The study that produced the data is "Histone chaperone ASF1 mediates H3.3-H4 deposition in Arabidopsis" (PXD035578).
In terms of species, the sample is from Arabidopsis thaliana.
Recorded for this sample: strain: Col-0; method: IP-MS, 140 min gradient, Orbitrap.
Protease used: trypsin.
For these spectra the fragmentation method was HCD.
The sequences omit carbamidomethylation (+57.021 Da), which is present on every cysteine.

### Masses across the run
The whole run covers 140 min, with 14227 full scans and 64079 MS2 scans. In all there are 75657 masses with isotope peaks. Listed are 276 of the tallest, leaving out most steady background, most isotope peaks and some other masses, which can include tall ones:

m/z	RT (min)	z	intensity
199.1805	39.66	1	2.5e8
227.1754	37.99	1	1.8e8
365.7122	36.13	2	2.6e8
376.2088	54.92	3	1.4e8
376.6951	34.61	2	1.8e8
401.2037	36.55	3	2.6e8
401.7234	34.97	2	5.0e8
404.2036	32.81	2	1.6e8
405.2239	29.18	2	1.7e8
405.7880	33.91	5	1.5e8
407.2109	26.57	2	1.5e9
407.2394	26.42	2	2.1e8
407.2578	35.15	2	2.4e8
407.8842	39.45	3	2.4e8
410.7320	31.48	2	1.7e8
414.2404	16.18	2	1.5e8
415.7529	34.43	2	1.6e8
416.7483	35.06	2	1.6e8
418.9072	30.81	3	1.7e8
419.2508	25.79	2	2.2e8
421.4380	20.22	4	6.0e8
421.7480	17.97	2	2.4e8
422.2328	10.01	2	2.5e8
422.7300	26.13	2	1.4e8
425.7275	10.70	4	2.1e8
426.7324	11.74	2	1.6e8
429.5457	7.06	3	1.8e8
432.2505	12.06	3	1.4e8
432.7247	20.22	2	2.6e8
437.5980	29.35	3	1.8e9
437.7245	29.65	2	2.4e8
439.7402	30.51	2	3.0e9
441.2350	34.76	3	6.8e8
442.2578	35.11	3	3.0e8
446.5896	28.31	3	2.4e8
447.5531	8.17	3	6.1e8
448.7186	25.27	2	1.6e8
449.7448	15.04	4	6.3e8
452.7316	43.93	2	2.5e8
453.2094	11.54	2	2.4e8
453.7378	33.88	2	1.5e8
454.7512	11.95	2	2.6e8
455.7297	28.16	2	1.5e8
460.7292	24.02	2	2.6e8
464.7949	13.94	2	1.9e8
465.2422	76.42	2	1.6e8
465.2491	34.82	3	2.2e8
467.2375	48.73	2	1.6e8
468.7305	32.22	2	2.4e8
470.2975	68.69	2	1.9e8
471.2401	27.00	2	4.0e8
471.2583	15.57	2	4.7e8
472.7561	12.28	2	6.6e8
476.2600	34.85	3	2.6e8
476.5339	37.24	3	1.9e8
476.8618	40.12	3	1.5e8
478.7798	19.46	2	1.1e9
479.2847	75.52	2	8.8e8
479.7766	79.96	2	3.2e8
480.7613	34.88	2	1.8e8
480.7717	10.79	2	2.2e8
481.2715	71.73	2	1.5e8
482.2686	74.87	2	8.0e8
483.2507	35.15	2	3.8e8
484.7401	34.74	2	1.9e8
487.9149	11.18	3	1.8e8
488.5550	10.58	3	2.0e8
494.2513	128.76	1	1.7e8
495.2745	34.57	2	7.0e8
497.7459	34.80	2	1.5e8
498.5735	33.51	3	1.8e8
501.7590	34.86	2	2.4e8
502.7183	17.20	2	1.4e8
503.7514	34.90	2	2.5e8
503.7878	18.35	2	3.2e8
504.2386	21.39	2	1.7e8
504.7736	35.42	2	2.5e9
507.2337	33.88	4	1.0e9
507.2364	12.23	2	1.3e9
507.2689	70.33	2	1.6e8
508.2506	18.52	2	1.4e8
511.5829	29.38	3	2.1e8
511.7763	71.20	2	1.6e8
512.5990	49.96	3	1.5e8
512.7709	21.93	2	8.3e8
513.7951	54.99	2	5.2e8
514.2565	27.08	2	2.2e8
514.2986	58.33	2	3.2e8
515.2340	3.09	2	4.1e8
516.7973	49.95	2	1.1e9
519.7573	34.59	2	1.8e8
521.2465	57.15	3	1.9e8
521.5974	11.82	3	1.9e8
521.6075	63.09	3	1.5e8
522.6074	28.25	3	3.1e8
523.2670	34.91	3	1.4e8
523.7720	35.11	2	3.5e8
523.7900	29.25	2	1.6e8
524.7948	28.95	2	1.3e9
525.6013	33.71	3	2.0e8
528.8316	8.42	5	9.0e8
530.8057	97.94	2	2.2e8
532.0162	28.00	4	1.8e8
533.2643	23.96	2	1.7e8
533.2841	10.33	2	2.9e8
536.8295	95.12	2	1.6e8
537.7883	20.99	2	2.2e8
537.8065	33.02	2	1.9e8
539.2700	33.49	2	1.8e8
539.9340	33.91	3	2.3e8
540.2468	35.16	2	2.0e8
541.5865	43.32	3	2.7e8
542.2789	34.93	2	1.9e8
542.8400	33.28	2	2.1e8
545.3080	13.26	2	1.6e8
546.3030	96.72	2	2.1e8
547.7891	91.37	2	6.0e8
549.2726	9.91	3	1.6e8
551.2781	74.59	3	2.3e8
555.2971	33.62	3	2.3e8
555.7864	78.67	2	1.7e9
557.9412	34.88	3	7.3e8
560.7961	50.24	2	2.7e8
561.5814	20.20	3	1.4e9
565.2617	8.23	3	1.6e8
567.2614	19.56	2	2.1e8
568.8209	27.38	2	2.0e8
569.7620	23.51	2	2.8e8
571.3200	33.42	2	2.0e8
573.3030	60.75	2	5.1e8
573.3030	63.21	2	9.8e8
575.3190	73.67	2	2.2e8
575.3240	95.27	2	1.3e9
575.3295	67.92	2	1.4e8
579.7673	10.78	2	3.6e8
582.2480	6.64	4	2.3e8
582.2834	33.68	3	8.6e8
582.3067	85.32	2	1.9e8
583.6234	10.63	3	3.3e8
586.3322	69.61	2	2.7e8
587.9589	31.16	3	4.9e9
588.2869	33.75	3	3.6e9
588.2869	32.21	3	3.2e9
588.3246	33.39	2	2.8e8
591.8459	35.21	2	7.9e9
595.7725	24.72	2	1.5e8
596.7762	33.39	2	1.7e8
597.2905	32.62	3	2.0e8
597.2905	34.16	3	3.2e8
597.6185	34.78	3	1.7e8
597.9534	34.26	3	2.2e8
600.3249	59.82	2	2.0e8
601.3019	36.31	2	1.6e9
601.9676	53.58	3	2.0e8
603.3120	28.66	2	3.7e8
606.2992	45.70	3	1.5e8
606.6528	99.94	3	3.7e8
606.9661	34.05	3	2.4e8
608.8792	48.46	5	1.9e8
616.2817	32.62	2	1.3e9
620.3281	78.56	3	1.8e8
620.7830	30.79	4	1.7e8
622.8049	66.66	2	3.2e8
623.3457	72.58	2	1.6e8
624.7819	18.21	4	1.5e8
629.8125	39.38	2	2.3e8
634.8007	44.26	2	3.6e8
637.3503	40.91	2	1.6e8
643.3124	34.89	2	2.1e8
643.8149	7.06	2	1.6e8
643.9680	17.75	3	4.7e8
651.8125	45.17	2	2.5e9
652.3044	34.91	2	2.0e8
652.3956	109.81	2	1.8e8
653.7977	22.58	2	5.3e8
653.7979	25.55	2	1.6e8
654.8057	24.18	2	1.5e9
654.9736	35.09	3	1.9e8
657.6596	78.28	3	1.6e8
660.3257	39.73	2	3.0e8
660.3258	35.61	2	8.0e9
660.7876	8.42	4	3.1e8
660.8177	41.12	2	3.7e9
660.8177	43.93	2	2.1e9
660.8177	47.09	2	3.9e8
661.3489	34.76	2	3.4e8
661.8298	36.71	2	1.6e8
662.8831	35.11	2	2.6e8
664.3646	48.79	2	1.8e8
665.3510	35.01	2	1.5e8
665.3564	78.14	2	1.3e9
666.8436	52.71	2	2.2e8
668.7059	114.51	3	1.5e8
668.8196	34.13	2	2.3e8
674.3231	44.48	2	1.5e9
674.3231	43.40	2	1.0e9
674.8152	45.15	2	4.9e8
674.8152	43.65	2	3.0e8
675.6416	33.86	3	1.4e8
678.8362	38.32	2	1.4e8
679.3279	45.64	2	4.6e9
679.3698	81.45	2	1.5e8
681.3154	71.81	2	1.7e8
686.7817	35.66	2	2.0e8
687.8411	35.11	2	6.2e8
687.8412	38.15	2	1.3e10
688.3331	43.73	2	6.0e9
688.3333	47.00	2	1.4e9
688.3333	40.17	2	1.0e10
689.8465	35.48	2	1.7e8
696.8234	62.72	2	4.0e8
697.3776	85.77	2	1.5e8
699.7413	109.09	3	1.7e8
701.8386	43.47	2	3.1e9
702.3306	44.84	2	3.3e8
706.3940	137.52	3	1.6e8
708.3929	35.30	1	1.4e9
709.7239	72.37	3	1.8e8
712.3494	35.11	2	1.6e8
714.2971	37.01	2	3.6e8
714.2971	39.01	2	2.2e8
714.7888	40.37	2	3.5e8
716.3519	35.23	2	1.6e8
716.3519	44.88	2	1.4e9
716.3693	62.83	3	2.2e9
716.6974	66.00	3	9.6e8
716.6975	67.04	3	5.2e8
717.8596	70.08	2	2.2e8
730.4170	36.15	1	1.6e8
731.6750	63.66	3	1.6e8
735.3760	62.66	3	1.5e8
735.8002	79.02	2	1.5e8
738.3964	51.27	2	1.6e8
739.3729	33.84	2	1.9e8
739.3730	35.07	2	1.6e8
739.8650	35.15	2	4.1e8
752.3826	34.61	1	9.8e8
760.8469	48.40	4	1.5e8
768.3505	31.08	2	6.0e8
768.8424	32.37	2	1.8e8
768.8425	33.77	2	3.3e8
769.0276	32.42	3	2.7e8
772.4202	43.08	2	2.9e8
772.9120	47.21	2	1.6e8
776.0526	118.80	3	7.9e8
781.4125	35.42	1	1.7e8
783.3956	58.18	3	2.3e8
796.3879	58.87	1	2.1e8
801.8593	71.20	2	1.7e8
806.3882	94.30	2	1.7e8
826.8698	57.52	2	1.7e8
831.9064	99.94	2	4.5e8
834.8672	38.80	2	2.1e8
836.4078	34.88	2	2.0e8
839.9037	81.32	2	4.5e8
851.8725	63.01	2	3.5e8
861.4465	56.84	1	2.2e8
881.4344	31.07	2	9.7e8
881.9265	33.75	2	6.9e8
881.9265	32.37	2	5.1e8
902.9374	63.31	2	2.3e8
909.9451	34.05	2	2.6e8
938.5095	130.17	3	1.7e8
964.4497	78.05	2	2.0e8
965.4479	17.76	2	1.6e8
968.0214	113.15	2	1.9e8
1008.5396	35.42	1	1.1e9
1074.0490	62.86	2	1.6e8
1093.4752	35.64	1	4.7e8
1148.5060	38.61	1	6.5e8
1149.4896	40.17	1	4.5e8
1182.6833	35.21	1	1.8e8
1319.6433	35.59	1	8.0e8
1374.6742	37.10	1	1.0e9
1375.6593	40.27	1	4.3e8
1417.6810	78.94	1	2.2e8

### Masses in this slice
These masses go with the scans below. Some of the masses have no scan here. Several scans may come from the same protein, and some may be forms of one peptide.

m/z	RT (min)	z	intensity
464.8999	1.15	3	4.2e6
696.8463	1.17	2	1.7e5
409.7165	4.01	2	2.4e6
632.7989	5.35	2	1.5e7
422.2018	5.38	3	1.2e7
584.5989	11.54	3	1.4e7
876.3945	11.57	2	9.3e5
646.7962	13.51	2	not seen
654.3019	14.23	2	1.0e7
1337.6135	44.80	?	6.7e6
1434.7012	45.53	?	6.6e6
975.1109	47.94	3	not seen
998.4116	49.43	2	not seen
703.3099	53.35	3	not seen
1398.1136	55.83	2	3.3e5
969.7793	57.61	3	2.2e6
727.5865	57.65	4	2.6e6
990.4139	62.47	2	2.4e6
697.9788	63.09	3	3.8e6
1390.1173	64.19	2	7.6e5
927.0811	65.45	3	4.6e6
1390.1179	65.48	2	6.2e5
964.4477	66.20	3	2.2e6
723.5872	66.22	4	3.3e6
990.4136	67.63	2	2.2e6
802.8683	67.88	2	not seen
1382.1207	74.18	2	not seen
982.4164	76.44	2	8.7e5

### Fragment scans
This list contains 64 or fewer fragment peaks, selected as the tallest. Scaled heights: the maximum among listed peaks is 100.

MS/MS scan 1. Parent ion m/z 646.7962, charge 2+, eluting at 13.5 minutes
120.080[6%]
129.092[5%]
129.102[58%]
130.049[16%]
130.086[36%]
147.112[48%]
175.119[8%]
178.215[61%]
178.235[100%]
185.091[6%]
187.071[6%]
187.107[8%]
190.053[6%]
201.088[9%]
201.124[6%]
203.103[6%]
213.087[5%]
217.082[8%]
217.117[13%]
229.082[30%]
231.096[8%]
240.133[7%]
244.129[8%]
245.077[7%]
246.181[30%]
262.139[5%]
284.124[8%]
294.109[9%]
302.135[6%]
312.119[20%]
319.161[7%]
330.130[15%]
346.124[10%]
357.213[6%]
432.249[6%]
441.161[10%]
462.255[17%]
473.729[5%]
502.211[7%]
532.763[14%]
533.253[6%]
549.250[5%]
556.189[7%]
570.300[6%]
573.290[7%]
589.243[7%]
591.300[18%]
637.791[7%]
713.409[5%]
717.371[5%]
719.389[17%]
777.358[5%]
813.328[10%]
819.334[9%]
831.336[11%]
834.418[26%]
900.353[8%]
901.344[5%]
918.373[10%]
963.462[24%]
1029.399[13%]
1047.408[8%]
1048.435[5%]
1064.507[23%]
Suggested sequence: (+27.99)-AETEDKESEVK
Match probability: 0.90
Source protein: DEK domain-containing chromatin-associated protein 3 (DEK3, Q9SUA1)
Fragment ions: y(1) at 147.112, y(2) at 246.181, y(4) at 462.255, y(5) at 591.300, y(6) at 719.389, y(7) at 834.418, y(8) at 963.462, y(9) at 1064.507, y(9)(2+) at 532.763, b(2) at 229.082, b(3) at 330.130, b(7) at 831.336, b(8) at 918.373, b(9) at 1047.408, y(1)-18 at 129.102, y(1)-17 at 130.086, y(3)-18 at 357.213, y(5)-18 at 573.290, b(3)-18 at 312.119, b(4)-18 at 441.161, b(5)-18 at 556.189, b(7)-18 at 813.328, b(8)-18 at 900.353, b(8)-17 at 901.344, b(9)-18 at 1029.399, a(2) at 201.088, a(3) at 302.135, precursor-18(2+) at 637.791, int(ET-28) at 203.103, int(ET-18) at 213.087, int(ES) at 217.082, int(ET) at 231.096, int(DK) at 244.129, int(ED) at 245.077, int(TED) at 346.124, int(EDKE) at 502.211

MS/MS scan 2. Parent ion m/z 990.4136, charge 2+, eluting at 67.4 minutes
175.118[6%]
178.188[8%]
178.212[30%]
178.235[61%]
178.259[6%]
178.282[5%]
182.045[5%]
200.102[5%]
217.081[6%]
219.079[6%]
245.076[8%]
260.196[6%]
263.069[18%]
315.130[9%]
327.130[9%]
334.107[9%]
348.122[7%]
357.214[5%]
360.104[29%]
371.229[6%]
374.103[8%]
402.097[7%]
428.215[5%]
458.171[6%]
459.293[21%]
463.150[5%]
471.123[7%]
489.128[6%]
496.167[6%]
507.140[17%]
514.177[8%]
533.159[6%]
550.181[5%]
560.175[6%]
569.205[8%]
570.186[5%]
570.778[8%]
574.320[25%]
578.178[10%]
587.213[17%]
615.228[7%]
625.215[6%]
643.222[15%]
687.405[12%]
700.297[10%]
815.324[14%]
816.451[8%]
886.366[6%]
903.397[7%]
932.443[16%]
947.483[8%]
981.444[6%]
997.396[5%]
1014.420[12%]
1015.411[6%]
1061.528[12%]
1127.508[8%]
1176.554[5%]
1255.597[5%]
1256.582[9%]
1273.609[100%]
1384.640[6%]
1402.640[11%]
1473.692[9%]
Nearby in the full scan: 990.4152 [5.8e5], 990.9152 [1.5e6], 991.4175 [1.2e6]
Suggested sequence: DEDM(+15.99)AEPDNMEIDAQIK
Match probability: 0.99
Source protein: DEK domain-containing chromatin-associated protein 3 (DEK3, Q9SUA1)
Fragment ions: y(2) at 260.196, y(4) at 459.293, y(5) at 574.320, y(6) at 687.405, y(7) at 816.451, y(8) at 947.483, y(9) at 1061.528, y(10) at 1176.554, y(11) at 1273.609, y(12) at 1402.640, y(13) at 1473.692, b(2) at 245.076, b(3) at 360.104, b(4) at 507.140, b(5) at 578.178, y(3)-17 at 371.229, y(11)-18 at 1255.597, y(11)-17 at 1256.582, y(12)-18 at 1384.640, b(4)-18 at 489.128, b(5)-64 at 514.177, b(6)-64 at 643.222, a(2) at 217.081, a(5) at 550.181, int(AQ) at 200.102, int(M(+15.99)A) at 219.079, int(DM(+15.99)) at 263.069, int(DAQ) at 315.130, int(PDN) at 327.130, int(DM(+15.99)A) at 334.107, int(M(+15.99)AE) at 348.122, int(IDAQ) at 428.215, int(PDNM) at 458.171, int(EDM(+15.99)A) at 463.150, int(PDNME) at 587.213, int(PDNMEI) at 700.297

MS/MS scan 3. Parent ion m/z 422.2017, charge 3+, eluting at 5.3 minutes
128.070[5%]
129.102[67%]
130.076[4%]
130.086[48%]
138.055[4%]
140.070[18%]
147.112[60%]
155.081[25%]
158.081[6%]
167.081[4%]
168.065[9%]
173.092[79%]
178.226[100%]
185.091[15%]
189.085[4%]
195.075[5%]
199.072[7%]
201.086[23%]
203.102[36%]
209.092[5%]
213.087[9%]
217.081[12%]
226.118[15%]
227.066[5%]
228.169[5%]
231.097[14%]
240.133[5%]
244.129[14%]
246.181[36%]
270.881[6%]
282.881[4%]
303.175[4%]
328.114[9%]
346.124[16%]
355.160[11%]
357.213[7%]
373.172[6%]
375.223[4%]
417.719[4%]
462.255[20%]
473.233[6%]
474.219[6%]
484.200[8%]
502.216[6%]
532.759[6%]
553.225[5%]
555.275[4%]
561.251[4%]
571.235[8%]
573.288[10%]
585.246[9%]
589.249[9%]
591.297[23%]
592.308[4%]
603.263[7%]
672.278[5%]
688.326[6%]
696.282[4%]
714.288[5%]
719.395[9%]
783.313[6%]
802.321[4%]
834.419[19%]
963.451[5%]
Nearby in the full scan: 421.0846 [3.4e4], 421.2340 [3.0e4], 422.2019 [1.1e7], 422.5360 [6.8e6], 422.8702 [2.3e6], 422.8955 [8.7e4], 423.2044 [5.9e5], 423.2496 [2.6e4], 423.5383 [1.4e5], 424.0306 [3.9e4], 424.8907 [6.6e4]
Against scan 1, the neutral mass is about 27.99 Da lighter. Recurring here: that scan's y(1), y(2), y(4), y(5), y(6), y(7) and y(9)(2+). Shifted by that mass: scan 1's b(2) to 201.086.
Suggested sequence: AETEDKESEVK
Match probability: 0.99
Source protein: DEK domain-containing chromatin-associated protein 3 (DEK3, Q9SUA1)
Fragment ions: y(1) at 147.112, y(2) at 246.181, y(3) at 375.223, y(4) at 462.255, y(5) at 591.297, y(6) at 719.395, y(7) at 834.419, y(9)(2+) at 532.759, b(2) at 201.086, y(1)-18 at 129.102, y(1)-17 at 130.086, y(2)-18 at 228.169, y(3)-18 at 357.213, y(5)-18 at 573.288, y(8)-18(2+) at 473.233, a(2) at 173.092, int(TED-18) at 328.114, int(TED) at 346.124, int(EDK-18) at 355.160, int(EDK) at 373.172, int(TEDK) at 474.219, int(EDKE) at 502.216

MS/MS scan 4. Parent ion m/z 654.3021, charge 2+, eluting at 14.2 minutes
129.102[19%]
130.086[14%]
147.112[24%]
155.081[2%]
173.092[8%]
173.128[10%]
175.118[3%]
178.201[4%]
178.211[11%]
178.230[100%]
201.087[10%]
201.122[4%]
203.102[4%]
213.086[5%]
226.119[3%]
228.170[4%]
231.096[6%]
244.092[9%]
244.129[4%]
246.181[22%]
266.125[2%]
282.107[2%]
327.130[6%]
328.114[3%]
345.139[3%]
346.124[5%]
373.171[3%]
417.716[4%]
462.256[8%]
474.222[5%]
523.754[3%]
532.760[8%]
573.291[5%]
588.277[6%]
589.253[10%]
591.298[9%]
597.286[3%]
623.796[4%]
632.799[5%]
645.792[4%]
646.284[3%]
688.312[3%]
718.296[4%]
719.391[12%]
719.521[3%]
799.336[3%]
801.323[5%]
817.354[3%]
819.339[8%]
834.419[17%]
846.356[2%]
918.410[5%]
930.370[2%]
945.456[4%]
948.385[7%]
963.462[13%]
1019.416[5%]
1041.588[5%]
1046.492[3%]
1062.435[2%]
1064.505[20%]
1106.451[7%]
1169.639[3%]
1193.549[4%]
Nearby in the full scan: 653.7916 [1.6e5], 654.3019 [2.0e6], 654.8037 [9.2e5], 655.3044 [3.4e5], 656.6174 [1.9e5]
Compared with scan 3, the neutral mass is about 43.01 Da heavier. Recurring here: that scan's y(1), y(2), y(4), y(5), y(6), y(7) and y(9)(2+). Moved by the same mass: scan 3's b(2) to 244.092.
Suggested sequence: (+43.01)-AETEDKESEVK
Match probability: 0.85
Other possibilities: other (confidence 0.15)
Source protein: DEK domain-containing chromatin-associated protein 3 (DEK3, Q9SUA1)
Fragment ions: y(1) at 147.112, y(2) at 246.181, y(4) at 462.256, y(5) at 591.298, y(6) at 719.391, y(7) at 834.419, y(7)(2+) at 417.716, y(8) at 963.462, y(9) at 1064.505, y(9)(2+) at 532.760, y(10) at 1193.549, y(10)(2+) at 597.286, b(2) at 244.092, b(3) at 345.139, b(7) at 846.356, b(9) at 1062.435, y(1)-18 at 129.102, y(1)-17 at 130.086, y(2)-18 at 228.170, y(5)-18 at 573.291, y(8)-18 at 945.456, y(9)-18 at 1046.492, y(9)-18(2+) at 523.754, y(10)-18(2+) at 588.277, b(3)-18 at 327.130, precursor-17(2+) at 645.792, int(ET-28) at 203.102, int(ET-18) at 213.086, int(ET) at 231.096, int(DK) at 244.129, int(TED-18) at 328.114, int(TED) at 346.124, int(EDK) at 373.171, int(TEDK) at 474.222

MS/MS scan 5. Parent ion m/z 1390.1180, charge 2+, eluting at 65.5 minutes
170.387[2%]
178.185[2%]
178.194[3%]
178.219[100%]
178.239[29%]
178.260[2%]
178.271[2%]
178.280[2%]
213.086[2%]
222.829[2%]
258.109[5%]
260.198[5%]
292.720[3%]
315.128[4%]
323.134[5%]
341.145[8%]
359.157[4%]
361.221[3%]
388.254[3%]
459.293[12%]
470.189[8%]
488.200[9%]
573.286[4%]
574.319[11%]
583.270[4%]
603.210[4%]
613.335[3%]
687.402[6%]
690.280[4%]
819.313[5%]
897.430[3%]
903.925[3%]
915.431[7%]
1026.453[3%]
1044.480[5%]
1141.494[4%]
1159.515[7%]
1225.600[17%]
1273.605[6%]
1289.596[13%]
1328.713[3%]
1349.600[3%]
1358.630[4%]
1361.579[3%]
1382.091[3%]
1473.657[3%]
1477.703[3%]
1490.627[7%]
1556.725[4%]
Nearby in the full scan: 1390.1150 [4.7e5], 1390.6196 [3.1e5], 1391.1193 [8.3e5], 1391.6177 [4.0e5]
Compared with scan 2, this peptide measures about 799.41 Da heavier. The peaks in common include scan 2's y(2), y(4), y(5) and y(6). Moved by the same mass: that scan's b(2) to 1044.480 (b(9) here), b(3) to 1159.515 (b(10) here).
Suggested sequence: ETQELAKDEDMAEPDNM(+15.99)EIDAQIK
Match probability: 0.99
Source protein: DEK domain-containing chromatin-associated protein 3 (DEK3, Q9SUA1)
Fragment ions: y(2) at 260.198, y(3) at 388.254, y(4) at 459.293, y(5) at 574.319, y(6) at 687.402, y(11) at 1289.596, b(3) at 359.157, b(4) at 488.200, b(8) at 915.431, b(9) at 1044.480, b(10) at 1159.515, b(12) at 1361.579, b(13) at 1490.627, y(11)-64 at 1225.600, y(14)-64 at 1556.725, b(2)-18 at 213.086, b(3)-18 at 341.145, b(4)-18 at 470.189, b(5)-18 at 583.270, b(8)-18 at 897.430, b(9)-18 at 1026.453, b(10)-18 at 1141.494, int(DAQ) at 315.128, int(PDNM(+15.99)E) at 603.210

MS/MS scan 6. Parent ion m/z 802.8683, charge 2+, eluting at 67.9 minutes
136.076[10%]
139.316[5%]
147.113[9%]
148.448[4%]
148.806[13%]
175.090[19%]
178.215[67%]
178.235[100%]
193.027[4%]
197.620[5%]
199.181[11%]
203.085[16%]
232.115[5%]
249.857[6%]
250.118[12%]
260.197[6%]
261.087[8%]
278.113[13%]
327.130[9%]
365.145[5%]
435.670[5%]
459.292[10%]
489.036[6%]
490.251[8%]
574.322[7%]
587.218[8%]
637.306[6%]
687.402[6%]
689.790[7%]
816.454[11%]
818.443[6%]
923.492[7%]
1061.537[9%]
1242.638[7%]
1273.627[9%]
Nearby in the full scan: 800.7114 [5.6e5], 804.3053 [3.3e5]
Relative to scan 2, the neutral mass is about 375.09 Da lighter. Recurring here: scan 2's y(2), y(4), y(5), y(6), y(7), y(9) and y(11). Moved by the same mass: that scan's b(5) to 203.085 (b(2) here).
Suggested sequence: MAEPDNMEIDAQIK
Match probability: 0.99
Source protein: DEK domain-containing chromatin-associated protein 3 (DEK3, Q9SUA1)
Fragment ions: y(1) at 147.113, y(2) at 260.197, y(4) at 459.292, y(5) at 574.322, y(6) at 687.402, y(7) at 816.454, y(9) at 1061.537, y(11) at 1273.627, y(11)(2+) at 637.306, b(2) at 203.085, a(2) at 175.090, int(PDN) at 327.130

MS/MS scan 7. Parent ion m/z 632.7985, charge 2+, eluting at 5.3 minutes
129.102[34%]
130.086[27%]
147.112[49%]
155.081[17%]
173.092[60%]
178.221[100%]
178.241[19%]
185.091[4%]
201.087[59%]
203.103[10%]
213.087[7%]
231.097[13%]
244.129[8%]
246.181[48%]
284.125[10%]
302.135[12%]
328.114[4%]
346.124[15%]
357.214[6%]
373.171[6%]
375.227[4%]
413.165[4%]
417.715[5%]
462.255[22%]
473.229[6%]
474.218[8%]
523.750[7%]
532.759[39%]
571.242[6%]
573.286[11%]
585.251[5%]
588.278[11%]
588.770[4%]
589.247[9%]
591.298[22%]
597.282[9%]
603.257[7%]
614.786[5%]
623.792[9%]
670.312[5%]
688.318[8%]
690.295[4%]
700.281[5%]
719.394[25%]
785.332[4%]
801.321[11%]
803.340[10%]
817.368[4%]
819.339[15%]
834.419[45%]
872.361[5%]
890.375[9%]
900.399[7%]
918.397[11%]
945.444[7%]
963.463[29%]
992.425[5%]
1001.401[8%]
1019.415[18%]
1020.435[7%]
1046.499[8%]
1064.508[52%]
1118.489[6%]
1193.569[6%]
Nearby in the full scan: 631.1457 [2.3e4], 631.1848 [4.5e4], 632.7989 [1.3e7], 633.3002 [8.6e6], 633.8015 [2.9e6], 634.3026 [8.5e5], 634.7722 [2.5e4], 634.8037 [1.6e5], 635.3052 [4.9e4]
The same neutral mass as scan 3, in a different charge state and at about the same time. Shared peaks include scan 3's y(1), y(2), y(3), y(4), y(5), y(6), y(7) and y(9)(2+).
Suggested sequence: AETEDKESEVK
Match probability: 0.99
Source protein: DEK domain-containing chromatin-associated protein 3 (DEK3, Q9SUA1)
Fragment ions: y(1) at 147.112, y(2) at 246.181, y(3) at 375.227, y(4) at 462.255, y(5) at 591.298, y(6) at 719.394, y(7) at 834.419, y(7)(2+) at 417.715, y(8) at 963.463, y(9) at 1064.508, y(9)(2+) at 532.759, y(10)(2+) at 597.282, b(2) at 201.087, b(3) at 302.135, b(7) at 803.340, b(8) at 890.375, b(9) at 1019.415, b(10) at 1118.489, y(1)-18 at 129.102, y(1)-17 at 130.086, y(3)-18 at 357.214, y(5)-18 at 573.286, y(8)-18 at 945.444, y(8)-18(2+) at 473.229, y(9)-18 at 1046.499, y(9)-18(2+) at 523.750, y(10)-18(2+) at 588.278, y(10)-17(2+) at 588.770, b(3)-18 at 284.125, b(4)-18 at 413.165, b(7)-18 at 785.332, b(8)-18 at 872.361, b(9)-18 at 1001.401, a(2) at 173.092, precursor-18(2+) at 623.792, int(ET-28) at 203.103, int(ET-18) at 213.087, int(ET) at 231.097, int(DK) at 244.129, int(TED-18) at 328.114, int(TED) at 346.124, int(EDK) at 373.171, int(TEDK) at 474.218

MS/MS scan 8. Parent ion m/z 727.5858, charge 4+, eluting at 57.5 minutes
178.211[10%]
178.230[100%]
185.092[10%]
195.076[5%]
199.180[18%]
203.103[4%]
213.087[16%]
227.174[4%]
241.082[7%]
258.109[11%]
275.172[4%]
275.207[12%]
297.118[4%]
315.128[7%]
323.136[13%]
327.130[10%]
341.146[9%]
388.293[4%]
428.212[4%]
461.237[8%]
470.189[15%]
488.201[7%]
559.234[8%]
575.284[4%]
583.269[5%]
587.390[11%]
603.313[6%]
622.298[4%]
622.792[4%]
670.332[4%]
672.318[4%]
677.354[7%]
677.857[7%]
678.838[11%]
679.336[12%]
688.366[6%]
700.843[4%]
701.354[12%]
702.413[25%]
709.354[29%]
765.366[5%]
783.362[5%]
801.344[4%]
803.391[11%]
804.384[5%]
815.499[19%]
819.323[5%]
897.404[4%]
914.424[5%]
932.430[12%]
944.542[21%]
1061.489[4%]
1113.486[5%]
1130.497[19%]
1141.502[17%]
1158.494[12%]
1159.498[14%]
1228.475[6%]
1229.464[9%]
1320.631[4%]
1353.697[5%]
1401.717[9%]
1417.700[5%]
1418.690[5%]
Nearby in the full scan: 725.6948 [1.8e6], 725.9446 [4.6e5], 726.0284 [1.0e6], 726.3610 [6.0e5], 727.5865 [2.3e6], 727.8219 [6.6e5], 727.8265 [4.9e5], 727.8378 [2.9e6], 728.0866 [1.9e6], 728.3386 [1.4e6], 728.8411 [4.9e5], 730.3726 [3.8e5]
Compared with scan 5, the neutral mass is about 128.09 Da heavier. Shared peaks include scan 5's b(4) and b(10). Shifted by that mass: that scan's y(2) to 388.293 (y(3) here), y(4) to 587.390 (y(5) here), y(5) to 702.413 (y(6) here), y(6) to 815.499 (y(7) here), y(11) to 1417.700 (y(12) here).
Suggested sequence: ETQELAKDEDMAEPDNM(+15.99)EIDAQIKK
Match probability: 0.98
Source protein: DEK domain-containing chromatin-associated protein 3 (DEK3, Q9SUA1)
Fragment ions: y(2) at 275.207, y(3) at 388.293, y(5) at 587.390, y(6) at 702.413, y(7) at 815.499, y(8) at 944.542, y(10)(2+) at 603.313, y(11) at 1320.631, y(12) at 1417.700, y(12)(2+) at 709.354, y(16)(2+) at 932.430, b(4) at 488.201, b(6) at 672.318, b(10) at 1159.498, y(12)-64 at 1353.697, y(12)-64(2+) at 677.354, y(12)-17(2+) at 700.843, y(13)-17(2+) at 765.366, b(2)-18 at 213.087, b(3)-18 at 341.146, b(4)-18 at 470.189, b(5)-18 at 583.269, b(10)-18 at 1141.502, a(2) at 203.103, int(DAQ) at 315.128, int(PDN) at 327.130, int(IDAQ) at 428.212, y(12)-64(2+) 13C at 677.857

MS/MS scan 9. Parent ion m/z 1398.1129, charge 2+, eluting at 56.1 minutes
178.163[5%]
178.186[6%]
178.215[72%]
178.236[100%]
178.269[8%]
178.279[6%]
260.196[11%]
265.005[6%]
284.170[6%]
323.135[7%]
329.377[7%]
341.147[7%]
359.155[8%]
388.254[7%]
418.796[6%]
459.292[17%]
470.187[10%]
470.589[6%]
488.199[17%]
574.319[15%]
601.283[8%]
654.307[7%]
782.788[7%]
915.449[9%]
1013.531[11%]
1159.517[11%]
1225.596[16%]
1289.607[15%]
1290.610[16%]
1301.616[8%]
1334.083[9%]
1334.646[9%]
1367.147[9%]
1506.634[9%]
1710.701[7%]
Compared with scan 5, this peptide measures about 15.99 Da heavier. Shared peaks include that scan's b(4), b(8), b(10), y(2), y(3), y(4), y(5) and y(11). Moved by the same mass: that scan's b(13) to 1506.634.
Suggested sequence: ETQELAKDEDM(+15.99)AEPDNM(+15.99)EIDAQIK
Match probability: 0.90
Source protein: DEK domain-containing chromatin-associated protein 3 (DEK3, Q9SUA1)
Fragment ions: y(2) at 260.196, y(3) at 388.254, y(4) at 459.292, y(5) at 574.319, y(11) at 1289.607, b(3) at 359.155, b(4) at 488.199, b(5) at 601.283, b(8) at 915.449, b(10) at 1159.517, b(13) at 1506.634, y(9)-64 at 1013.531, b(3)-18 at 341.147, b(4)-18 at 470.187, b(6)-18 at 654.307, y(11) 13C at 1290.610

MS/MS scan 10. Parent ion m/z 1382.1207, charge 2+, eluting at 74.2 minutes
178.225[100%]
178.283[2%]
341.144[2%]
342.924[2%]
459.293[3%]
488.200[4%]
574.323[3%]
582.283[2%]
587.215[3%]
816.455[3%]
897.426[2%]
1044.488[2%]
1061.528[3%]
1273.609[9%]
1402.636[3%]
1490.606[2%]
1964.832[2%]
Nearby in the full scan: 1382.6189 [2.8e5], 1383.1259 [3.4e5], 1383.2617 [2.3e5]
Compared with scan 5, this peptide measures about 15.99 Da lighter. Shared peaks include scan 5's b(4), b(9), y(4) and y(5). Moved by the same mass: that scan's y(11) to 1273.609.
Suggested sequence: ETQELAKDEDMAEPDNMEIDAQIK
Match probability: 0.90
Source protein: DEK domain-containing chromatin-associated protein 3 (DEK3, Q9SUA1)
Fragment ions: y(4) at 459.293, y(5) at 574.323, y(7) at 816.455, y(9) at 1061.528, y(11) at 1273.609, y(12) at 1402.636, b(4) at 488.200, b(9) at 1044.488, b(3)-18 at 341.144, b(8)-18 at 897.426, int(PDNME) at 587.215

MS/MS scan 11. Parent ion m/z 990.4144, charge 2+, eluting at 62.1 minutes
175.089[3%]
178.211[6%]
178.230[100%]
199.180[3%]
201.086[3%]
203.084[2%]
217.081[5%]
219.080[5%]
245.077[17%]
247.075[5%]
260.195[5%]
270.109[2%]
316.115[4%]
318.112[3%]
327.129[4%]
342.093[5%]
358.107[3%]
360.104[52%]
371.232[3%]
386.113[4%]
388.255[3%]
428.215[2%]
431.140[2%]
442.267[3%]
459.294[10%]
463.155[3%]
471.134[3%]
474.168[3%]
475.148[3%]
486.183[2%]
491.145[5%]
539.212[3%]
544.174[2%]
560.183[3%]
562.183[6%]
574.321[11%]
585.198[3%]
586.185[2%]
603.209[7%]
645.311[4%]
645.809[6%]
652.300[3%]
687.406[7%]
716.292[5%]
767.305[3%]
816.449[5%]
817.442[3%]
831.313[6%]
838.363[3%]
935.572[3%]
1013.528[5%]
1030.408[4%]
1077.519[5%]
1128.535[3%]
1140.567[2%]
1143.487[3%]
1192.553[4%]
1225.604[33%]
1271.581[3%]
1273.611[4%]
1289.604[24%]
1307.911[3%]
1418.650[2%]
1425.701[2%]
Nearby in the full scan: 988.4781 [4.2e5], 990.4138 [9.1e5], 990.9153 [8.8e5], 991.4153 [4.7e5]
Same precursor as scan 2, but 5 min earlier. A modification may sit on another residue here, which would move the fragments between the two sites. The peaks in common include that scan's b(2), b(3), y(2), y(4), y(5), y(6) and y(7).
Suggested sequence: DEDMAEPDNM(+15.99)EIDAQIK
Match probability: 0.99
Source protein: DEK domain-containing chromatin-associated protein 3 (DEK3, Q9SUA1)
Fragment ions: y(2) at 260.195, y(3) at 388.255, y(4) at 459.294, y(5) at 574.321, y(6) at 687.406, y(7) at 816.449, y(9) at 1077.519, y(10) at 1192.553, y(11) at 1289.604, y(11)(2+) at 645.311, y(12) at 1418.650, b(2) at 245.077, b(3) at 360.104, b(4) at 491.145, b(5) at 562.183, y(3)-17 at 371.232, y(4)-17 at 442.267, y(9)-64 at 1013.528, y(11)-64 at 1225.604, y(11)-18 at 1271.581, b(3)-18 at 342.093, b(5)-18 at 544.174, a(2) at 217.081, int(DMA) at 318.112, int(PDN) at 327.129, int(IDAQ) at 428.215, int(PDNM(+15.99)) at 474.168, int(PDNM(+15.99)E) at 603.209, int(PDNM(+15.99)EI) at 716.292

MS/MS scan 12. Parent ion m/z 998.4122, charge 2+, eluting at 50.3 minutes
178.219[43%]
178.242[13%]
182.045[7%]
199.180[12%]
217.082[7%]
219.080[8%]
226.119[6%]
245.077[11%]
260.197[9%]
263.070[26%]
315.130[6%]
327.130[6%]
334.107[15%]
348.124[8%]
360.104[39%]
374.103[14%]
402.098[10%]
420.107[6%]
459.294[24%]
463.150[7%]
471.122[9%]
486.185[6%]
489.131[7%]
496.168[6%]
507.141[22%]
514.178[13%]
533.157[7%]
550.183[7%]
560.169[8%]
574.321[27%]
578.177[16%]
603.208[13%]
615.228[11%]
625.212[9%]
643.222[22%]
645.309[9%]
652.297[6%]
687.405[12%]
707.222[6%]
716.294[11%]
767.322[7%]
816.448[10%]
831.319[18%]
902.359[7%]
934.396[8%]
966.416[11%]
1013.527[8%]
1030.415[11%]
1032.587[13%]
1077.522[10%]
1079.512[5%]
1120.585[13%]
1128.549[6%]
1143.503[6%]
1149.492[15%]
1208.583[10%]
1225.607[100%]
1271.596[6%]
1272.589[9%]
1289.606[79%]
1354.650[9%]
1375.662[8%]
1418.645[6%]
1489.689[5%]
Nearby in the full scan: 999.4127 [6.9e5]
Against scan 11, this peptide measures about 16.00 Da heavier. The peaks in common include scan 11's y(4), y(5), y(6), y(7), y(9), y(11), y(11)(2+) and y(12). Shifted by that mass: scan 11's b(4) to 507.141, b(5) to 578.177.
Suggested sequence: DEDM(+15.99)AEPDNM(+15.99)EIDAQIK
Match probability: 0.99
Source protein: DEK domain-containing chromatin-associated protein 3 (DEK3, Q9SUA1)
Fragment ions: y(2) at 260.197, y(4) at 459.294, y(5) at 574.321, y(6) at 687.405, y(7) at 816.448, y(9) at 1077.522, y(11) at 1289.606, y(11)(2+) at 645.309, y(12) at 1418.645, y(13) at 1489.689, b(2) at 245.077, b(3) at 360.104, b(4) at 507.141, b(5) at 578.177, b(6) at 707.222, y(9)-64 at 1013.527, y(10)-64 at 1128.549, y(11)-64 at 1225.607, y(11)-18 at 1271.596, y(11)-17 at 1272.589, y(12)-64 at 1354.650, b(4)-18 at 489.131, b(5)-64 at 514.178, b(5)-18 at 560.169, b(6)-64 at 643.222, a(2) at 217.082, a(5) at 550.183, precursor-64(2+) at 966.416, int(DAQ) at 315.130, int(PDN) at 327.130, int(DM(+15.99)A) at 334.107, int(M(+15.99)AE) at 348.124, int(EDM(+15.99)A) at 463.150, int(PDNM(+15.99)E) at 603.208, int(PDNM(+15.99)EI) at 716.294

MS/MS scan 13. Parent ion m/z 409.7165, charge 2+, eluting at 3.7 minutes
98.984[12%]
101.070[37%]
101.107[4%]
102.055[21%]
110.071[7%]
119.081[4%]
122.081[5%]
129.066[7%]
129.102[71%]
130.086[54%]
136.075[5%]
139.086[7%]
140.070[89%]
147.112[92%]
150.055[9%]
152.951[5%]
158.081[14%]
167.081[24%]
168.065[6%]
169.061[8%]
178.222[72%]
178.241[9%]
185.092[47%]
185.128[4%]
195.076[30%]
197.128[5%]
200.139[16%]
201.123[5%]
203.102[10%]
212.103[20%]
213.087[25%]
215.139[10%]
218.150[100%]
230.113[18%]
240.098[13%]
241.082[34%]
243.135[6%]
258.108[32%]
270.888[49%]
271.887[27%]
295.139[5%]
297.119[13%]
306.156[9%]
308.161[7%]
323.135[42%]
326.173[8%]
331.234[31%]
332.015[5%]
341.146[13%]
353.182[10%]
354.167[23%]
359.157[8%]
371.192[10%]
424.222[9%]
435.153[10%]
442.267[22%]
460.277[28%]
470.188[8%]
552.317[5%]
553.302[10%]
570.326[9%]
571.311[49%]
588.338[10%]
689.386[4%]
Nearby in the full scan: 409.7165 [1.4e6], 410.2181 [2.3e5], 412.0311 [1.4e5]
Suggested sequence: ETQELAK
Match probability: 0.99
Source protein: DEK domain-containing chromatin-associated protein 3 (DEK3, Q9SUA1)
Fragment ions: y(1) at 147.112, y(2) at 218.150, y(3) at 331.234, y(4) at 460.277, y(5) at 588.338, y(6) at 689.386, b(3) at 359.157, y(1)-18 at 129.102, y(1)-17 at 130.086, y(2)-18 at 200.139, y(2)-17 at 201.123, y(4)-18 at 442.267, y(5)-18 at 570.326, y(5)-17 at 571.311, b(2)-18 at 213.087, b(3)-18 at 341.146, b(4)-18 at 470.188, a(1) at 102.055, a(2) at 203.102, int(QEL-18) at 353.182, int(QEL) at 371.192, immonium Q at 101.070, immonium K at 101.107

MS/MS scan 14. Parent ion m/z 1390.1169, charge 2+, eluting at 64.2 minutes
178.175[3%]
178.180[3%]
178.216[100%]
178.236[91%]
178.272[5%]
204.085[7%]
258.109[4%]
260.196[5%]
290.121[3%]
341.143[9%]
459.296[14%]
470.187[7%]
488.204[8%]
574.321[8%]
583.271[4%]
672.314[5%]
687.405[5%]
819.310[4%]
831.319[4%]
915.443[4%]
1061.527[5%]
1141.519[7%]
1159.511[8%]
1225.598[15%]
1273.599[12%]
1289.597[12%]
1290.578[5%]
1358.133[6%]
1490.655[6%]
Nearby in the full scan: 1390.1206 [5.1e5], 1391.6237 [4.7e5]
Same precursor as scan 5. Recurring here: scan 5's b(8), b(10), b(13), y(2), y(4), y(5), y(6) and y(11).
Suggested sequence: ETQELAKDEDMAEPDNM(+15.99)EIDAQIK
Match probability: 0.65
Other possibilities: ETQELAKDEDM(+15.99)AEPDNMEIDAQIK (confidence 0.20)
Source protein: DEK domain-containing chromatin-associated protein 3 (DEK3, Q9SUA1)
Fragment ions (best match): y(2) at 260.196, y(4) at 459.296, y(5) at 574.321, y(6) at 687.405, y(11) at 1289.597, b(4) at 488.204, b(6) at 672.314, b(8) at 915.443, b(10) at 1159.511, b(13) at 1490.655, b(3)-18 at 341.143, b(4)-18 at 470.187, b(5)-18 at 583.271, b(10)-18 at 1141.519

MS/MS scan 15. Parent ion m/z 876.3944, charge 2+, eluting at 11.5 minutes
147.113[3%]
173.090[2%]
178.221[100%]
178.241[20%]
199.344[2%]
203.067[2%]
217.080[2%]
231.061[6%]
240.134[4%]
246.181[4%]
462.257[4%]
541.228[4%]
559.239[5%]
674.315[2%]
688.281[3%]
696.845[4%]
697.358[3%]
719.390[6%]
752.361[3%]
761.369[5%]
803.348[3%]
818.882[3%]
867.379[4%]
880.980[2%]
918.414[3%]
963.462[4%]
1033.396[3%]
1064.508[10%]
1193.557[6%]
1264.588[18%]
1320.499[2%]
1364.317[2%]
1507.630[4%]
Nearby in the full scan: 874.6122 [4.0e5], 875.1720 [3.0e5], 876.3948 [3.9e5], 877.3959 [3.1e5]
Compared with scan 3, this peptide measures about 487.19 Da heavier. Shared peaks include that scan's y(1), y(2), y(4) and y(6). Moved by the same mass: that scan's b(2) to 688.281 (b(6) here).
Suggested sequence: DDEKAETEDKESEVK
Match probability: 0.99
Source protein: DEK domain-containing chromatin-associated protein 3 (DEK3, Q9SUA1)
Fragment ions: y(1) at 147.113, y(2) at 246.181, y(4) at 462.257, y(6) at 719.390, y(8) at 963.462, y(9) at 1064.508, y(10) at 1193.557, y(11) at 1264.588, y(12)(2+) at 696.845, y(13)(2+) at 761.369, y(14)(2+) at 818.882, b(2) at 231.061, b(5) at 559.239, b(6) at 688.281, b(9) at 1033.396, b(14)(2+) at 803.348, y(13)-18(2+) at 752.361, b(5)-18 at 541.228, a(2) at 203.067, precursor-18(2+) at 867.379, int(ES) at 217.080

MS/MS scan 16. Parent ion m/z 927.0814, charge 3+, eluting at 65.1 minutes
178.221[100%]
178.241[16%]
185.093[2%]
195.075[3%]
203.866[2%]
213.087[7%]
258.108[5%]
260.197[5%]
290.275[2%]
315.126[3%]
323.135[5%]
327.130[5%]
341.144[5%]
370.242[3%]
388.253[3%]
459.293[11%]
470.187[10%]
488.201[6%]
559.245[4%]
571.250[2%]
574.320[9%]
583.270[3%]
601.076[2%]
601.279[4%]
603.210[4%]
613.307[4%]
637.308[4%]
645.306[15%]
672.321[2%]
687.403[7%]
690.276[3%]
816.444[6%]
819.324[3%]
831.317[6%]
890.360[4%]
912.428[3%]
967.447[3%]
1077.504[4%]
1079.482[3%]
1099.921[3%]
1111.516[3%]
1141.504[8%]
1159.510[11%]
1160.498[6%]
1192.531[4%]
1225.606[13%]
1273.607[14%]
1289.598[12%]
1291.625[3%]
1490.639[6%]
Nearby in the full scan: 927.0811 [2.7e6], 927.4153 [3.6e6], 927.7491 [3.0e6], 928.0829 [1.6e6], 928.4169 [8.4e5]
Same neutral mass as scan 5, at another charge and at about the same time. Recurring here: scan 5's b(10), b(13), y(2), y(3), y(4), y(5), y(6) and y(11).
Suggested sequence: ETQELAKDEDMAEPDNM(+15.99)EIDAQIK
Match probability: 0.95
Source protein: DEK domain-containing chromatin-associated protein 3 (DEK3, Q9SUA1)
Fragment ions: y(2) at 260.197, y(3) at 388.253, y(4) at 459.293, y(5) at 574.320, y(6) at 687.403, y(7) at 816.444, y(11) at 1289.598, y(11)(2+) at 645.306, b(4) at 488.201, b(5) at 601.279, b(6) at 672.321, b(10) at 1159.510, b(13) at 1490.639, y(3)-18 at 370.242, y(11)-64 at 1225.606, y(11)-64(2+) at 613.307, b(2)-18 at 213.087, b(3)-18 at 341.144, b(4)-18 at 470.187, b(5)-18 at 583.270, b(10)-18 at 1141.504, b(10)-18(2+) at 571.250, int(PDN) at 327.130, int(PDNM(+15.99)E) at 603.210

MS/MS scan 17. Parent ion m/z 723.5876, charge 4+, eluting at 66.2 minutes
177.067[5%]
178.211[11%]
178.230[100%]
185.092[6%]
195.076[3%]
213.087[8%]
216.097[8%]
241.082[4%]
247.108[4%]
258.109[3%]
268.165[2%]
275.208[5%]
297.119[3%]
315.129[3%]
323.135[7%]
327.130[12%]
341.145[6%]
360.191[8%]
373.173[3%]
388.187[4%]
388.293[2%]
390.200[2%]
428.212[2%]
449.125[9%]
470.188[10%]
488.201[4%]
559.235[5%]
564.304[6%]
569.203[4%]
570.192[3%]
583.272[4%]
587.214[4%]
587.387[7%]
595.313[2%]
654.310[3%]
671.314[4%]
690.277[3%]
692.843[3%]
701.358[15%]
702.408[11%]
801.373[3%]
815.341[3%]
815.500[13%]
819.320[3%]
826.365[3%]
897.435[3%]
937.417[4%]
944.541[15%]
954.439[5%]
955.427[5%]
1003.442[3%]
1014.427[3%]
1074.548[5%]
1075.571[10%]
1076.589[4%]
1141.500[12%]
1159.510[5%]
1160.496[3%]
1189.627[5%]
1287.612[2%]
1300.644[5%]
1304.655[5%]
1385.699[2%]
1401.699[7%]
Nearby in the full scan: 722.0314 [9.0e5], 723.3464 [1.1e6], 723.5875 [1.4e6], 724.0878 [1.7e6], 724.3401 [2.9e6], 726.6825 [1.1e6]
Relative to scan 8, the neutral mass is about 15.99 Da lighter. Recurring here: scan 8's b(4), b(10), y(2), y(3), y(5), y(6), y(7) and y(8). Shifted by that mass, divided by the ion's charge: scan 8's y(10)(2+) to 595.313, y(11) to 1304.655, y(12) to 1401.699, y(12)(2+) to 701.358.
Suggested sequence: ETQELAKDEDMAEPDNMEIDAQIKK
Match probability: 0.99
Source protein: DEK domain-containing chromatin-associated protein 3 (DEK3, Q9SUA1)
Fragment ions: y(2) at 275.208, y(3) at 388.293, y(5) at 587.387, y(6) at 702.408, y(7) at 815.500, y(8) at 944.541, y(9) at 1075.571, y(10) at 1189.627, y(10)(2+) at 595.313, y(11) at 1304.655, y(12) at 1401.699, y(12)(2+) at 701.358, b(4) at 488.201, b(10) at 1159.510, y(11)-17 at 1287.612, y(12)-17(2+) at 692.843, b(2)-18 at 213.087, b(3)-18 at 341.145, b(4)-18 at 470.188, b(5)-18 at 583.272, b(6)-18 at 654.310, b(8)-18 at 897.435, b(10)-18 at 1141.500, int(DAQ) at 315.129, int(PDN) at 327.130, int(KDE) at 373.173, int(IDAQ) at 428.212, int(PDNME) at 587.214

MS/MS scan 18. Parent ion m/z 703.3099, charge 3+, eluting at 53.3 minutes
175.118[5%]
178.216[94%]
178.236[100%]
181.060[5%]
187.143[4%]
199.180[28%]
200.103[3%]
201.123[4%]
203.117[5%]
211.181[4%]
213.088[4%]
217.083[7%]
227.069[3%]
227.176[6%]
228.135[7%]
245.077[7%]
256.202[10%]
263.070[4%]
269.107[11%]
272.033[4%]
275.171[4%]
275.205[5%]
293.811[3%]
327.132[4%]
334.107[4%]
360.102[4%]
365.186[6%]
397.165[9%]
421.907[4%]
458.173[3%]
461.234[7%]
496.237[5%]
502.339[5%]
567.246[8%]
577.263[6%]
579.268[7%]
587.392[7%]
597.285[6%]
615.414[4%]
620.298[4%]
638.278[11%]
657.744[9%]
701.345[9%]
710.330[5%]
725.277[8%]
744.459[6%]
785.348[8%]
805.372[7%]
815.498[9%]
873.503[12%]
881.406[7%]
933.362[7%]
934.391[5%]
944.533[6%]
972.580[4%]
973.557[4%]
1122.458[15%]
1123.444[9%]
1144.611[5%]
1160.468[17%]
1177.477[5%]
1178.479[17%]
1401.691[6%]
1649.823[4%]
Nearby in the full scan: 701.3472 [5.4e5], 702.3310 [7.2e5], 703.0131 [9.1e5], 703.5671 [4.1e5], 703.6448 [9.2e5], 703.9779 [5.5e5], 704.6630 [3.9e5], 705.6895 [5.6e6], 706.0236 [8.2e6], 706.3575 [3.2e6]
Compared with scan 12, the neutral mass is about 112.10 Da heavier. Recurring here: that scan's b(2) and b(3). Moved by the same mass, divided by the ion's charge: that scan's y(11) to 1401.691 (y(12) here), y(11)(2+) to 701.345 (y(12)(2+) here).
Suggested sequence: DEDM(+15.99)AEPDNMEIDAQIKK
Match probability: 0.90
Source protein: DEK domain-containing chromatin-associated protein 3 (DEK3, Q9SUA1)
Fragment ions: y(2) at 275.205, y(5) at 587.392, y(7) at 815.498, y(8) at 944.533, y(12) at 1401.691, y(12)(2+) at 701.345, b(2) at 245.077, b(3) at 360.102, b(2)-18 at 227.069, a(2) at 217.083
Further peaks fit a co-eluting peptide: MHQVTYSDGDVEELNLKK, charge 3, m/z 702.68; its peaks: b(2) at 269.107, b(3) at 397.165, y(5) at 615.414, y(6) at 744.459, y(7) at 873.503, y(10) at 1144.611

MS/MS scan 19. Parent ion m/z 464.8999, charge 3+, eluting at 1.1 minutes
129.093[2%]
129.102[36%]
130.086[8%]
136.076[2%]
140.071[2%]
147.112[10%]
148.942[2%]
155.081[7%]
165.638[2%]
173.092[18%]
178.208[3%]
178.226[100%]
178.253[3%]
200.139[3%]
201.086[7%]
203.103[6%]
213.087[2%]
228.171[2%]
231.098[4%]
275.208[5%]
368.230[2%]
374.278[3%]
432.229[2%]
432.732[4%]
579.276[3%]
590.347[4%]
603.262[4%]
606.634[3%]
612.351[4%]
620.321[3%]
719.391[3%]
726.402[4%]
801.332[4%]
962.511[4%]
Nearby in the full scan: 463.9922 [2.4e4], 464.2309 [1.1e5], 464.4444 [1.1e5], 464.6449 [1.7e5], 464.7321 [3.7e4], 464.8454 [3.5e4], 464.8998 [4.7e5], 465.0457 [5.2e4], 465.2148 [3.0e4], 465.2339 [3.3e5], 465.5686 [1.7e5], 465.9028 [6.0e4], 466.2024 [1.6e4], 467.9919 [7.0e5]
Compared with scan 3, the neutral mass is about 128.09 Da heavier. Recurring here: that scan's b(2) and y(1). Shifted by that mass: scan 3's y(2) to 374.278 (y(3) here), y(4) to 590.347 (y(5) here), y(5) to 719.391 (y(6) here), y(7) to 962.511 (y(8) here).
Suggested sequence: AETEDKESEVKK
Match probability: 0.99
Source protein: DEK domain-containing chromatin-associated protein 3 (DEK3, Q9SUA1)
Fragment ions: y(1) at 147.112, y(2) at 275.208, y(3) at 374.278, y(5) at 590.347, y(6) at 719.391, y(8) at 962.511, b(2) at 201.086, y(1)-18 at 129.102, y(1)-17 at 130.086, a(2) at 173.092

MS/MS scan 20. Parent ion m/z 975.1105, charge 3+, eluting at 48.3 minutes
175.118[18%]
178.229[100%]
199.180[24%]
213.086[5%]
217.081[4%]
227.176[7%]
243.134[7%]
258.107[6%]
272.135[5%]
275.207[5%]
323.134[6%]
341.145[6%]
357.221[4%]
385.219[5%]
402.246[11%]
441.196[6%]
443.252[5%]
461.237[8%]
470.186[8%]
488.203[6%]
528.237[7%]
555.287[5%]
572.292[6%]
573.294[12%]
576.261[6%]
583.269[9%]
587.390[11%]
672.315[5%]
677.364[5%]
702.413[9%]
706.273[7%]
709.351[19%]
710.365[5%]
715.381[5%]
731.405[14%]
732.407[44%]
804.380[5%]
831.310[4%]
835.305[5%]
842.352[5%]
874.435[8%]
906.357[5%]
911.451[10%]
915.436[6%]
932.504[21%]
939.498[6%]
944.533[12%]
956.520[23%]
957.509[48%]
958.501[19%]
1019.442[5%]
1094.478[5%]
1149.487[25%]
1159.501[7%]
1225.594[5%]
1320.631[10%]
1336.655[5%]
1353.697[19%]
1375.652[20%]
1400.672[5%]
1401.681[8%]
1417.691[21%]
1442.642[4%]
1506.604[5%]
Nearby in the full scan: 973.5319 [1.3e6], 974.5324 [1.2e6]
Relative to scan 8, the neutral mass is about 16.00 Da heavier. Recurring here: scan 8's b(10), y(2), y(5), y(6), y(8), y(11), y(12) and y(12)(2+).
Suggested sequence: ETQELAKDEDM(+15.99)AEPDNM(+15.99)EIDAQIKK
Match probability: 0.90
Source protein: DEK domain-containing chromatin-associated protein 3 (DEK3, Q9SUA1)
Fragment ions: y(2) at 275.207, y(5) at 587.390, y(6) at 702.413, y(8) at 944.533, y(11) at 1320.631, y(12) at 1417.691, y(12)(2+) at 709.351, b(4) at 488.203, b(6) at 672.315, b(8) at 915.436, b(10) at 1159.501, b(13) at 1506.604, y(12)-64 at 1353.697, y(12)-17 at 1400.672, b(2)-18 at 213.086, b(3)-18 at 341.145, b(4)-18 at 470.186, b(5)-18 at 583.269, y(12)-17 13C at 1401.681

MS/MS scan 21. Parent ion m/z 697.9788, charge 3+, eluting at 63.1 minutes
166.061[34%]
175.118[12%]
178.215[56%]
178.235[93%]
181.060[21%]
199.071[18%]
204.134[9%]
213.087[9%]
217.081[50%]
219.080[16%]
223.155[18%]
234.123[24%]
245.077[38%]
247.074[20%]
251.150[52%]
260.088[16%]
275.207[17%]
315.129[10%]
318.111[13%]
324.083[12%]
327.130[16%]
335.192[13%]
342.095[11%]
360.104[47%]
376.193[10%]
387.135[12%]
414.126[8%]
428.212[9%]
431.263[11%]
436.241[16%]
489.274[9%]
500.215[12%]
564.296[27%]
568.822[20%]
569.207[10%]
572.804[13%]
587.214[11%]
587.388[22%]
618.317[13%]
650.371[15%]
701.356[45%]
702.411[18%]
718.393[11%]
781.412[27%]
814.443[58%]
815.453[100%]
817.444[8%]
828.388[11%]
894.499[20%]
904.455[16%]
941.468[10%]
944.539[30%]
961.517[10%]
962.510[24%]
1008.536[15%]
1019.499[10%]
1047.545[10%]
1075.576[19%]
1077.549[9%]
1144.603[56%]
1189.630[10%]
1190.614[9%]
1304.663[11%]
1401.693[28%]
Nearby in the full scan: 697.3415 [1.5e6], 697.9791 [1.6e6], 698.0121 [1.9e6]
Against scan 18, the neutral mass is about 15.99 Da lighter. The peaks in common include scan 18's b(2), b(3), y(2), y(5), y(8), y(12) and y(12)(2+).
Suggested sequence: DEDMAEPDNMEIDAQIKK
Match probability: 0.99
Source protein: DEK domain-containing chromatin-associated protein 3 (DEK3, Q9SUA1)
Fragment ions: y(2) at 275.207, y(5) at 587.388, y(6) at 702.411, y(8) at 944.539, y(9) at 1075.576, y(10) at 1189.630, y(11) at 1304.663, y(12) at 1401.693, y(12)(2+) at 701.356, b(2) at 245.077, b(3) at 360.104, b(3)-18 at 342.095, a(2) at 217.081, int(DAQ) at 315.129, int(DMA) at 318.111, int(PDN) at 327.130, int(IDAQ) at 428.212, int(PDNME) at 587.214
Further peaks fit a co-eluting peptide: GDSGDFPVEISNR, charge 2, m/z 696.82; its peaks: y(1) at 175.118, b(3) at 260.088, y(3) at 376.193, y(4) at 489.274, y(5) at 618.317, y(7) at 814.443

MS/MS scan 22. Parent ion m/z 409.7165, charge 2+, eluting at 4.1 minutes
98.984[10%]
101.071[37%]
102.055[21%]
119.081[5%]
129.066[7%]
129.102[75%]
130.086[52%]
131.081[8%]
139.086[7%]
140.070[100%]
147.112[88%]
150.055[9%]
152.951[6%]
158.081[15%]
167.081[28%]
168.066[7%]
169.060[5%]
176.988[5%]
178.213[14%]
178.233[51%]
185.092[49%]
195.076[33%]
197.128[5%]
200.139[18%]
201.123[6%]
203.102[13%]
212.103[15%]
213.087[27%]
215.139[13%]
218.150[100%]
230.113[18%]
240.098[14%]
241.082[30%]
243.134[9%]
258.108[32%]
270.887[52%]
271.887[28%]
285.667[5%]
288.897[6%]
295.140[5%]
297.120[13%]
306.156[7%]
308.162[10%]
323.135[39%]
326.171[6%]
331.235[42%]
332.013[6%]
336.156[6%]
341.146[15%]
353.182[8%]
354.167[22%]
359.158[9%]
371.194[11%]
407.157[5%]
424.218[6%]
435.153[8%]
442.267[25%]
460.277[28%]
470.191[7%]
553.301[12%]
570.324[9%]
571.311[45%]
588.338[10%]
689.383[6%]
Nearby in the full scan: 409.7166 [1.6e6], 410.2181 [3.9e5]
The same precursor as scan 13 and at about the same time. Shared peaks include scan 13's b(3), y(1), y(2), y(3), y(4), y(5) and y(6).
Suggested sequence: ETQELAK
Match probability: 0.99
Source protein: DEK domain-containing chromatin-associated protein 3 (DEK3, Q9SUA1)
Fragment ions: y(1) at 147.112, y(2) at 218.150, y(3) at 331.235, y(4) at 460.277, y(5) at 588.338, y(6) at 689.383, b(3) at 359.158, y(1)-18 at 129.102, y(1)-17 at 130.086, y(2)-18 at 200.139, y(2)-17 at 201.123, y(4)-18 at 442.267, y(5)-18 at 570.324, y(5)-17 at 571.311, y(5)-18(2+) at 285.667, b(2)-18 at 213.087, b(3)-18 at 341.146, b(4)-18 at 470.191, a(1) at 102.055, a(2) at 203.102, int(QEL-18) at 353.182, int(QEL) at 371.194, immonium Q at 101.071

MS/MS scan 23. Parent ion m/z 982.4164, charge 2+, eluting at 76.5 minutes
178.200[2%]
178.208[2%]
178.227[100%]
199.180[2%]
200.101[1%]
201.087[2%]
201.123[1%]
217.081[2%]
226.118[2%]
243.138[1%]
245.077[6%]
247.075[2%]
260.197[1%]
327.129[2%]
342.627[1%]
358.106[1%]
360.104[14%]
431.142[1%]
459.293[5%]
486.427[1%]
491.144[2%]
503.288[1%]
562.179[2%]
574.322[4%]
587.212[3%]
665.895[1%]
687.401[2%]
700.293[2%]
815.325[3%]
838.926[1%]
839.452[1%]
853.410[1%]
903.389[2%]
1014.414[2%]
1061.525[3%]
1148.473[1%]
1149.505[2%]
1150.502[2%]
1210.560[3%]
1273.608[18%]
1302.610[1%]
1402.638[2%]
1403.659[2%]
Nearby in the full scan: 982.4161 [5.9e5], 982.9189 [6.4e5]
Compared with scan 2, the neutral mass is about 15.99 Da lighter. The peaks in common include scan 2's b(3), y(2), y(4), y(5), y(6), y(9), y(11) and y(12). Shifted by that mass: scan 2's b(4) to 491.144, b(5) to 562.179.
Suggested sequence: DEDMAEPDNMEIDAQIK
Match probability: 0.99
Source protein: DEK domain-containing chromatin-associated protein 3 (DEK3, Q9SUA1)
Fragment ions: y(2) at 260.197, y(4) at 459.293, y(5) at 574.322, y(6) at 687.401, y(9) at 1061.525, y(11) at 1273.608, y(12) at 1402.638, b(2) at 245.077, b(3) at 360.104, b(4) at 491.144, b(5) at 562.179, a(2) at 217.081, int(PDN) at 327.129, int(PDNME) at 587.212, int(PDNMEI) at 700.293

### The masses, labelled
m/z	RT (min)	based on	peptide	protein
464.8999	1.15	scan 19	AETEDKESEVKK	DEK3
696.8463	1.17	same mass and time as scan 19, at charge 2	AETEDKESEVKK	DEK3
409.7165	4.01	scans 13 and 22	ETQELAK	DEK3
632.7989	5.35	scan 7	AETEDKESEVK	DEK3
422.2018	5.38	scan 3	AETEDKESEVK	DEK3
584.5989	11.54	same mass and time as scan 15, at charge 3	DDEKAETEDKESEVK	DEK3
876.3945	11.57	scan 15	DDEKAETEDKESEVK	DEK3
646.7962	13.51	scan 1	(+27.99)-AETEDKESEVK	DEK3
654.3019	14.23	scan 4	(+43.01)-AETEDKESEVK	DEK3
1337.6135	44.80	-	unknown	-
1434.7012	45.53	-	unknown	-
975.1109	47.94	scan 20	ETQELAKDEDM(+15.99)AEPDNM(+15.99)EIDAQIKK	DEK3
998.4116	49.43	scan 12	DEDM(+15.99)AEPDNM(+15.99)EIDAQIK	DEK3
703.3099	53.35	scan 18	DEDM(+15.99)AEPDNMEIDAQIKK	DEK3
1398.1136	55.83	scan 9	ETQELAKDEDM(+15.99)AEPDNM(+15.99)EIDAQIK	DEK3
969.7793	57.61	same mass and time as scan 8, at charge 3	ETQELAKDEDMAEPDNM(+15.99)EIDAQIKK	DEK3
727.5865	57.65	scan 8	ETQELAKDEDMAEPDNM(+15.99)EIDAQIKK	DEK3
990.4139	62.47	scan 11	DEDMAEPDNM(+15.99)EIDAQIK	DEK3
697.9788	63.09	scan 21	DEDMAEPDNMEIDAQIKK	DEK3
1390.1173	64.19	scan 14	ETQELAKDEDMAEPDNM(+15.99)EIDAQIK (site uncertain)	DEK3
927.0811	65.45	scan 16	ETQELAKDEDMAEPDNM(+15.99)EIDAQIK	DEK3
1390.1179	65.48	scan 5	ETQELAKDEDMAEPDNM(+15.99)EIDAQIK	DEK3
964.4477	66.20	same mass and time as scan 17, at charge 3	ETQELAKDEDMAEPDNMEIDAQIKK	DEK3
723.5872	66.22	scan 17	ETQELAKDEDMAEPDNMEIDAQIKK	DEK3
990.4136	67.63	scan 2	DEDM(+15.99)AEPDNMEIDAQIK	DEK3
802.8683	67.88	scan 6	MAEPDNMEIDAQIK	DEK3
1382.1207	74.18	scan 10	ETQELAKDEDMAEPDNMEIDAQIK	DEK3
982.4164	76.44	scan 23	DEDMAEPDNMEIDAQIK	DEK3

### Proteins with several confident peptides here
- Scans 1, 2, 3, 4, 5, 6, 7, 8, 9, 10, 11, 12, 13, 14, 15, 16, 17, 18, 19, 20, 21, 22 and 23: 9 peptides of DEK domain-containing chromatin-associated protein 3 (DEK3, Q9SUA1). These scans cover residues 36-76 of its 763 residues.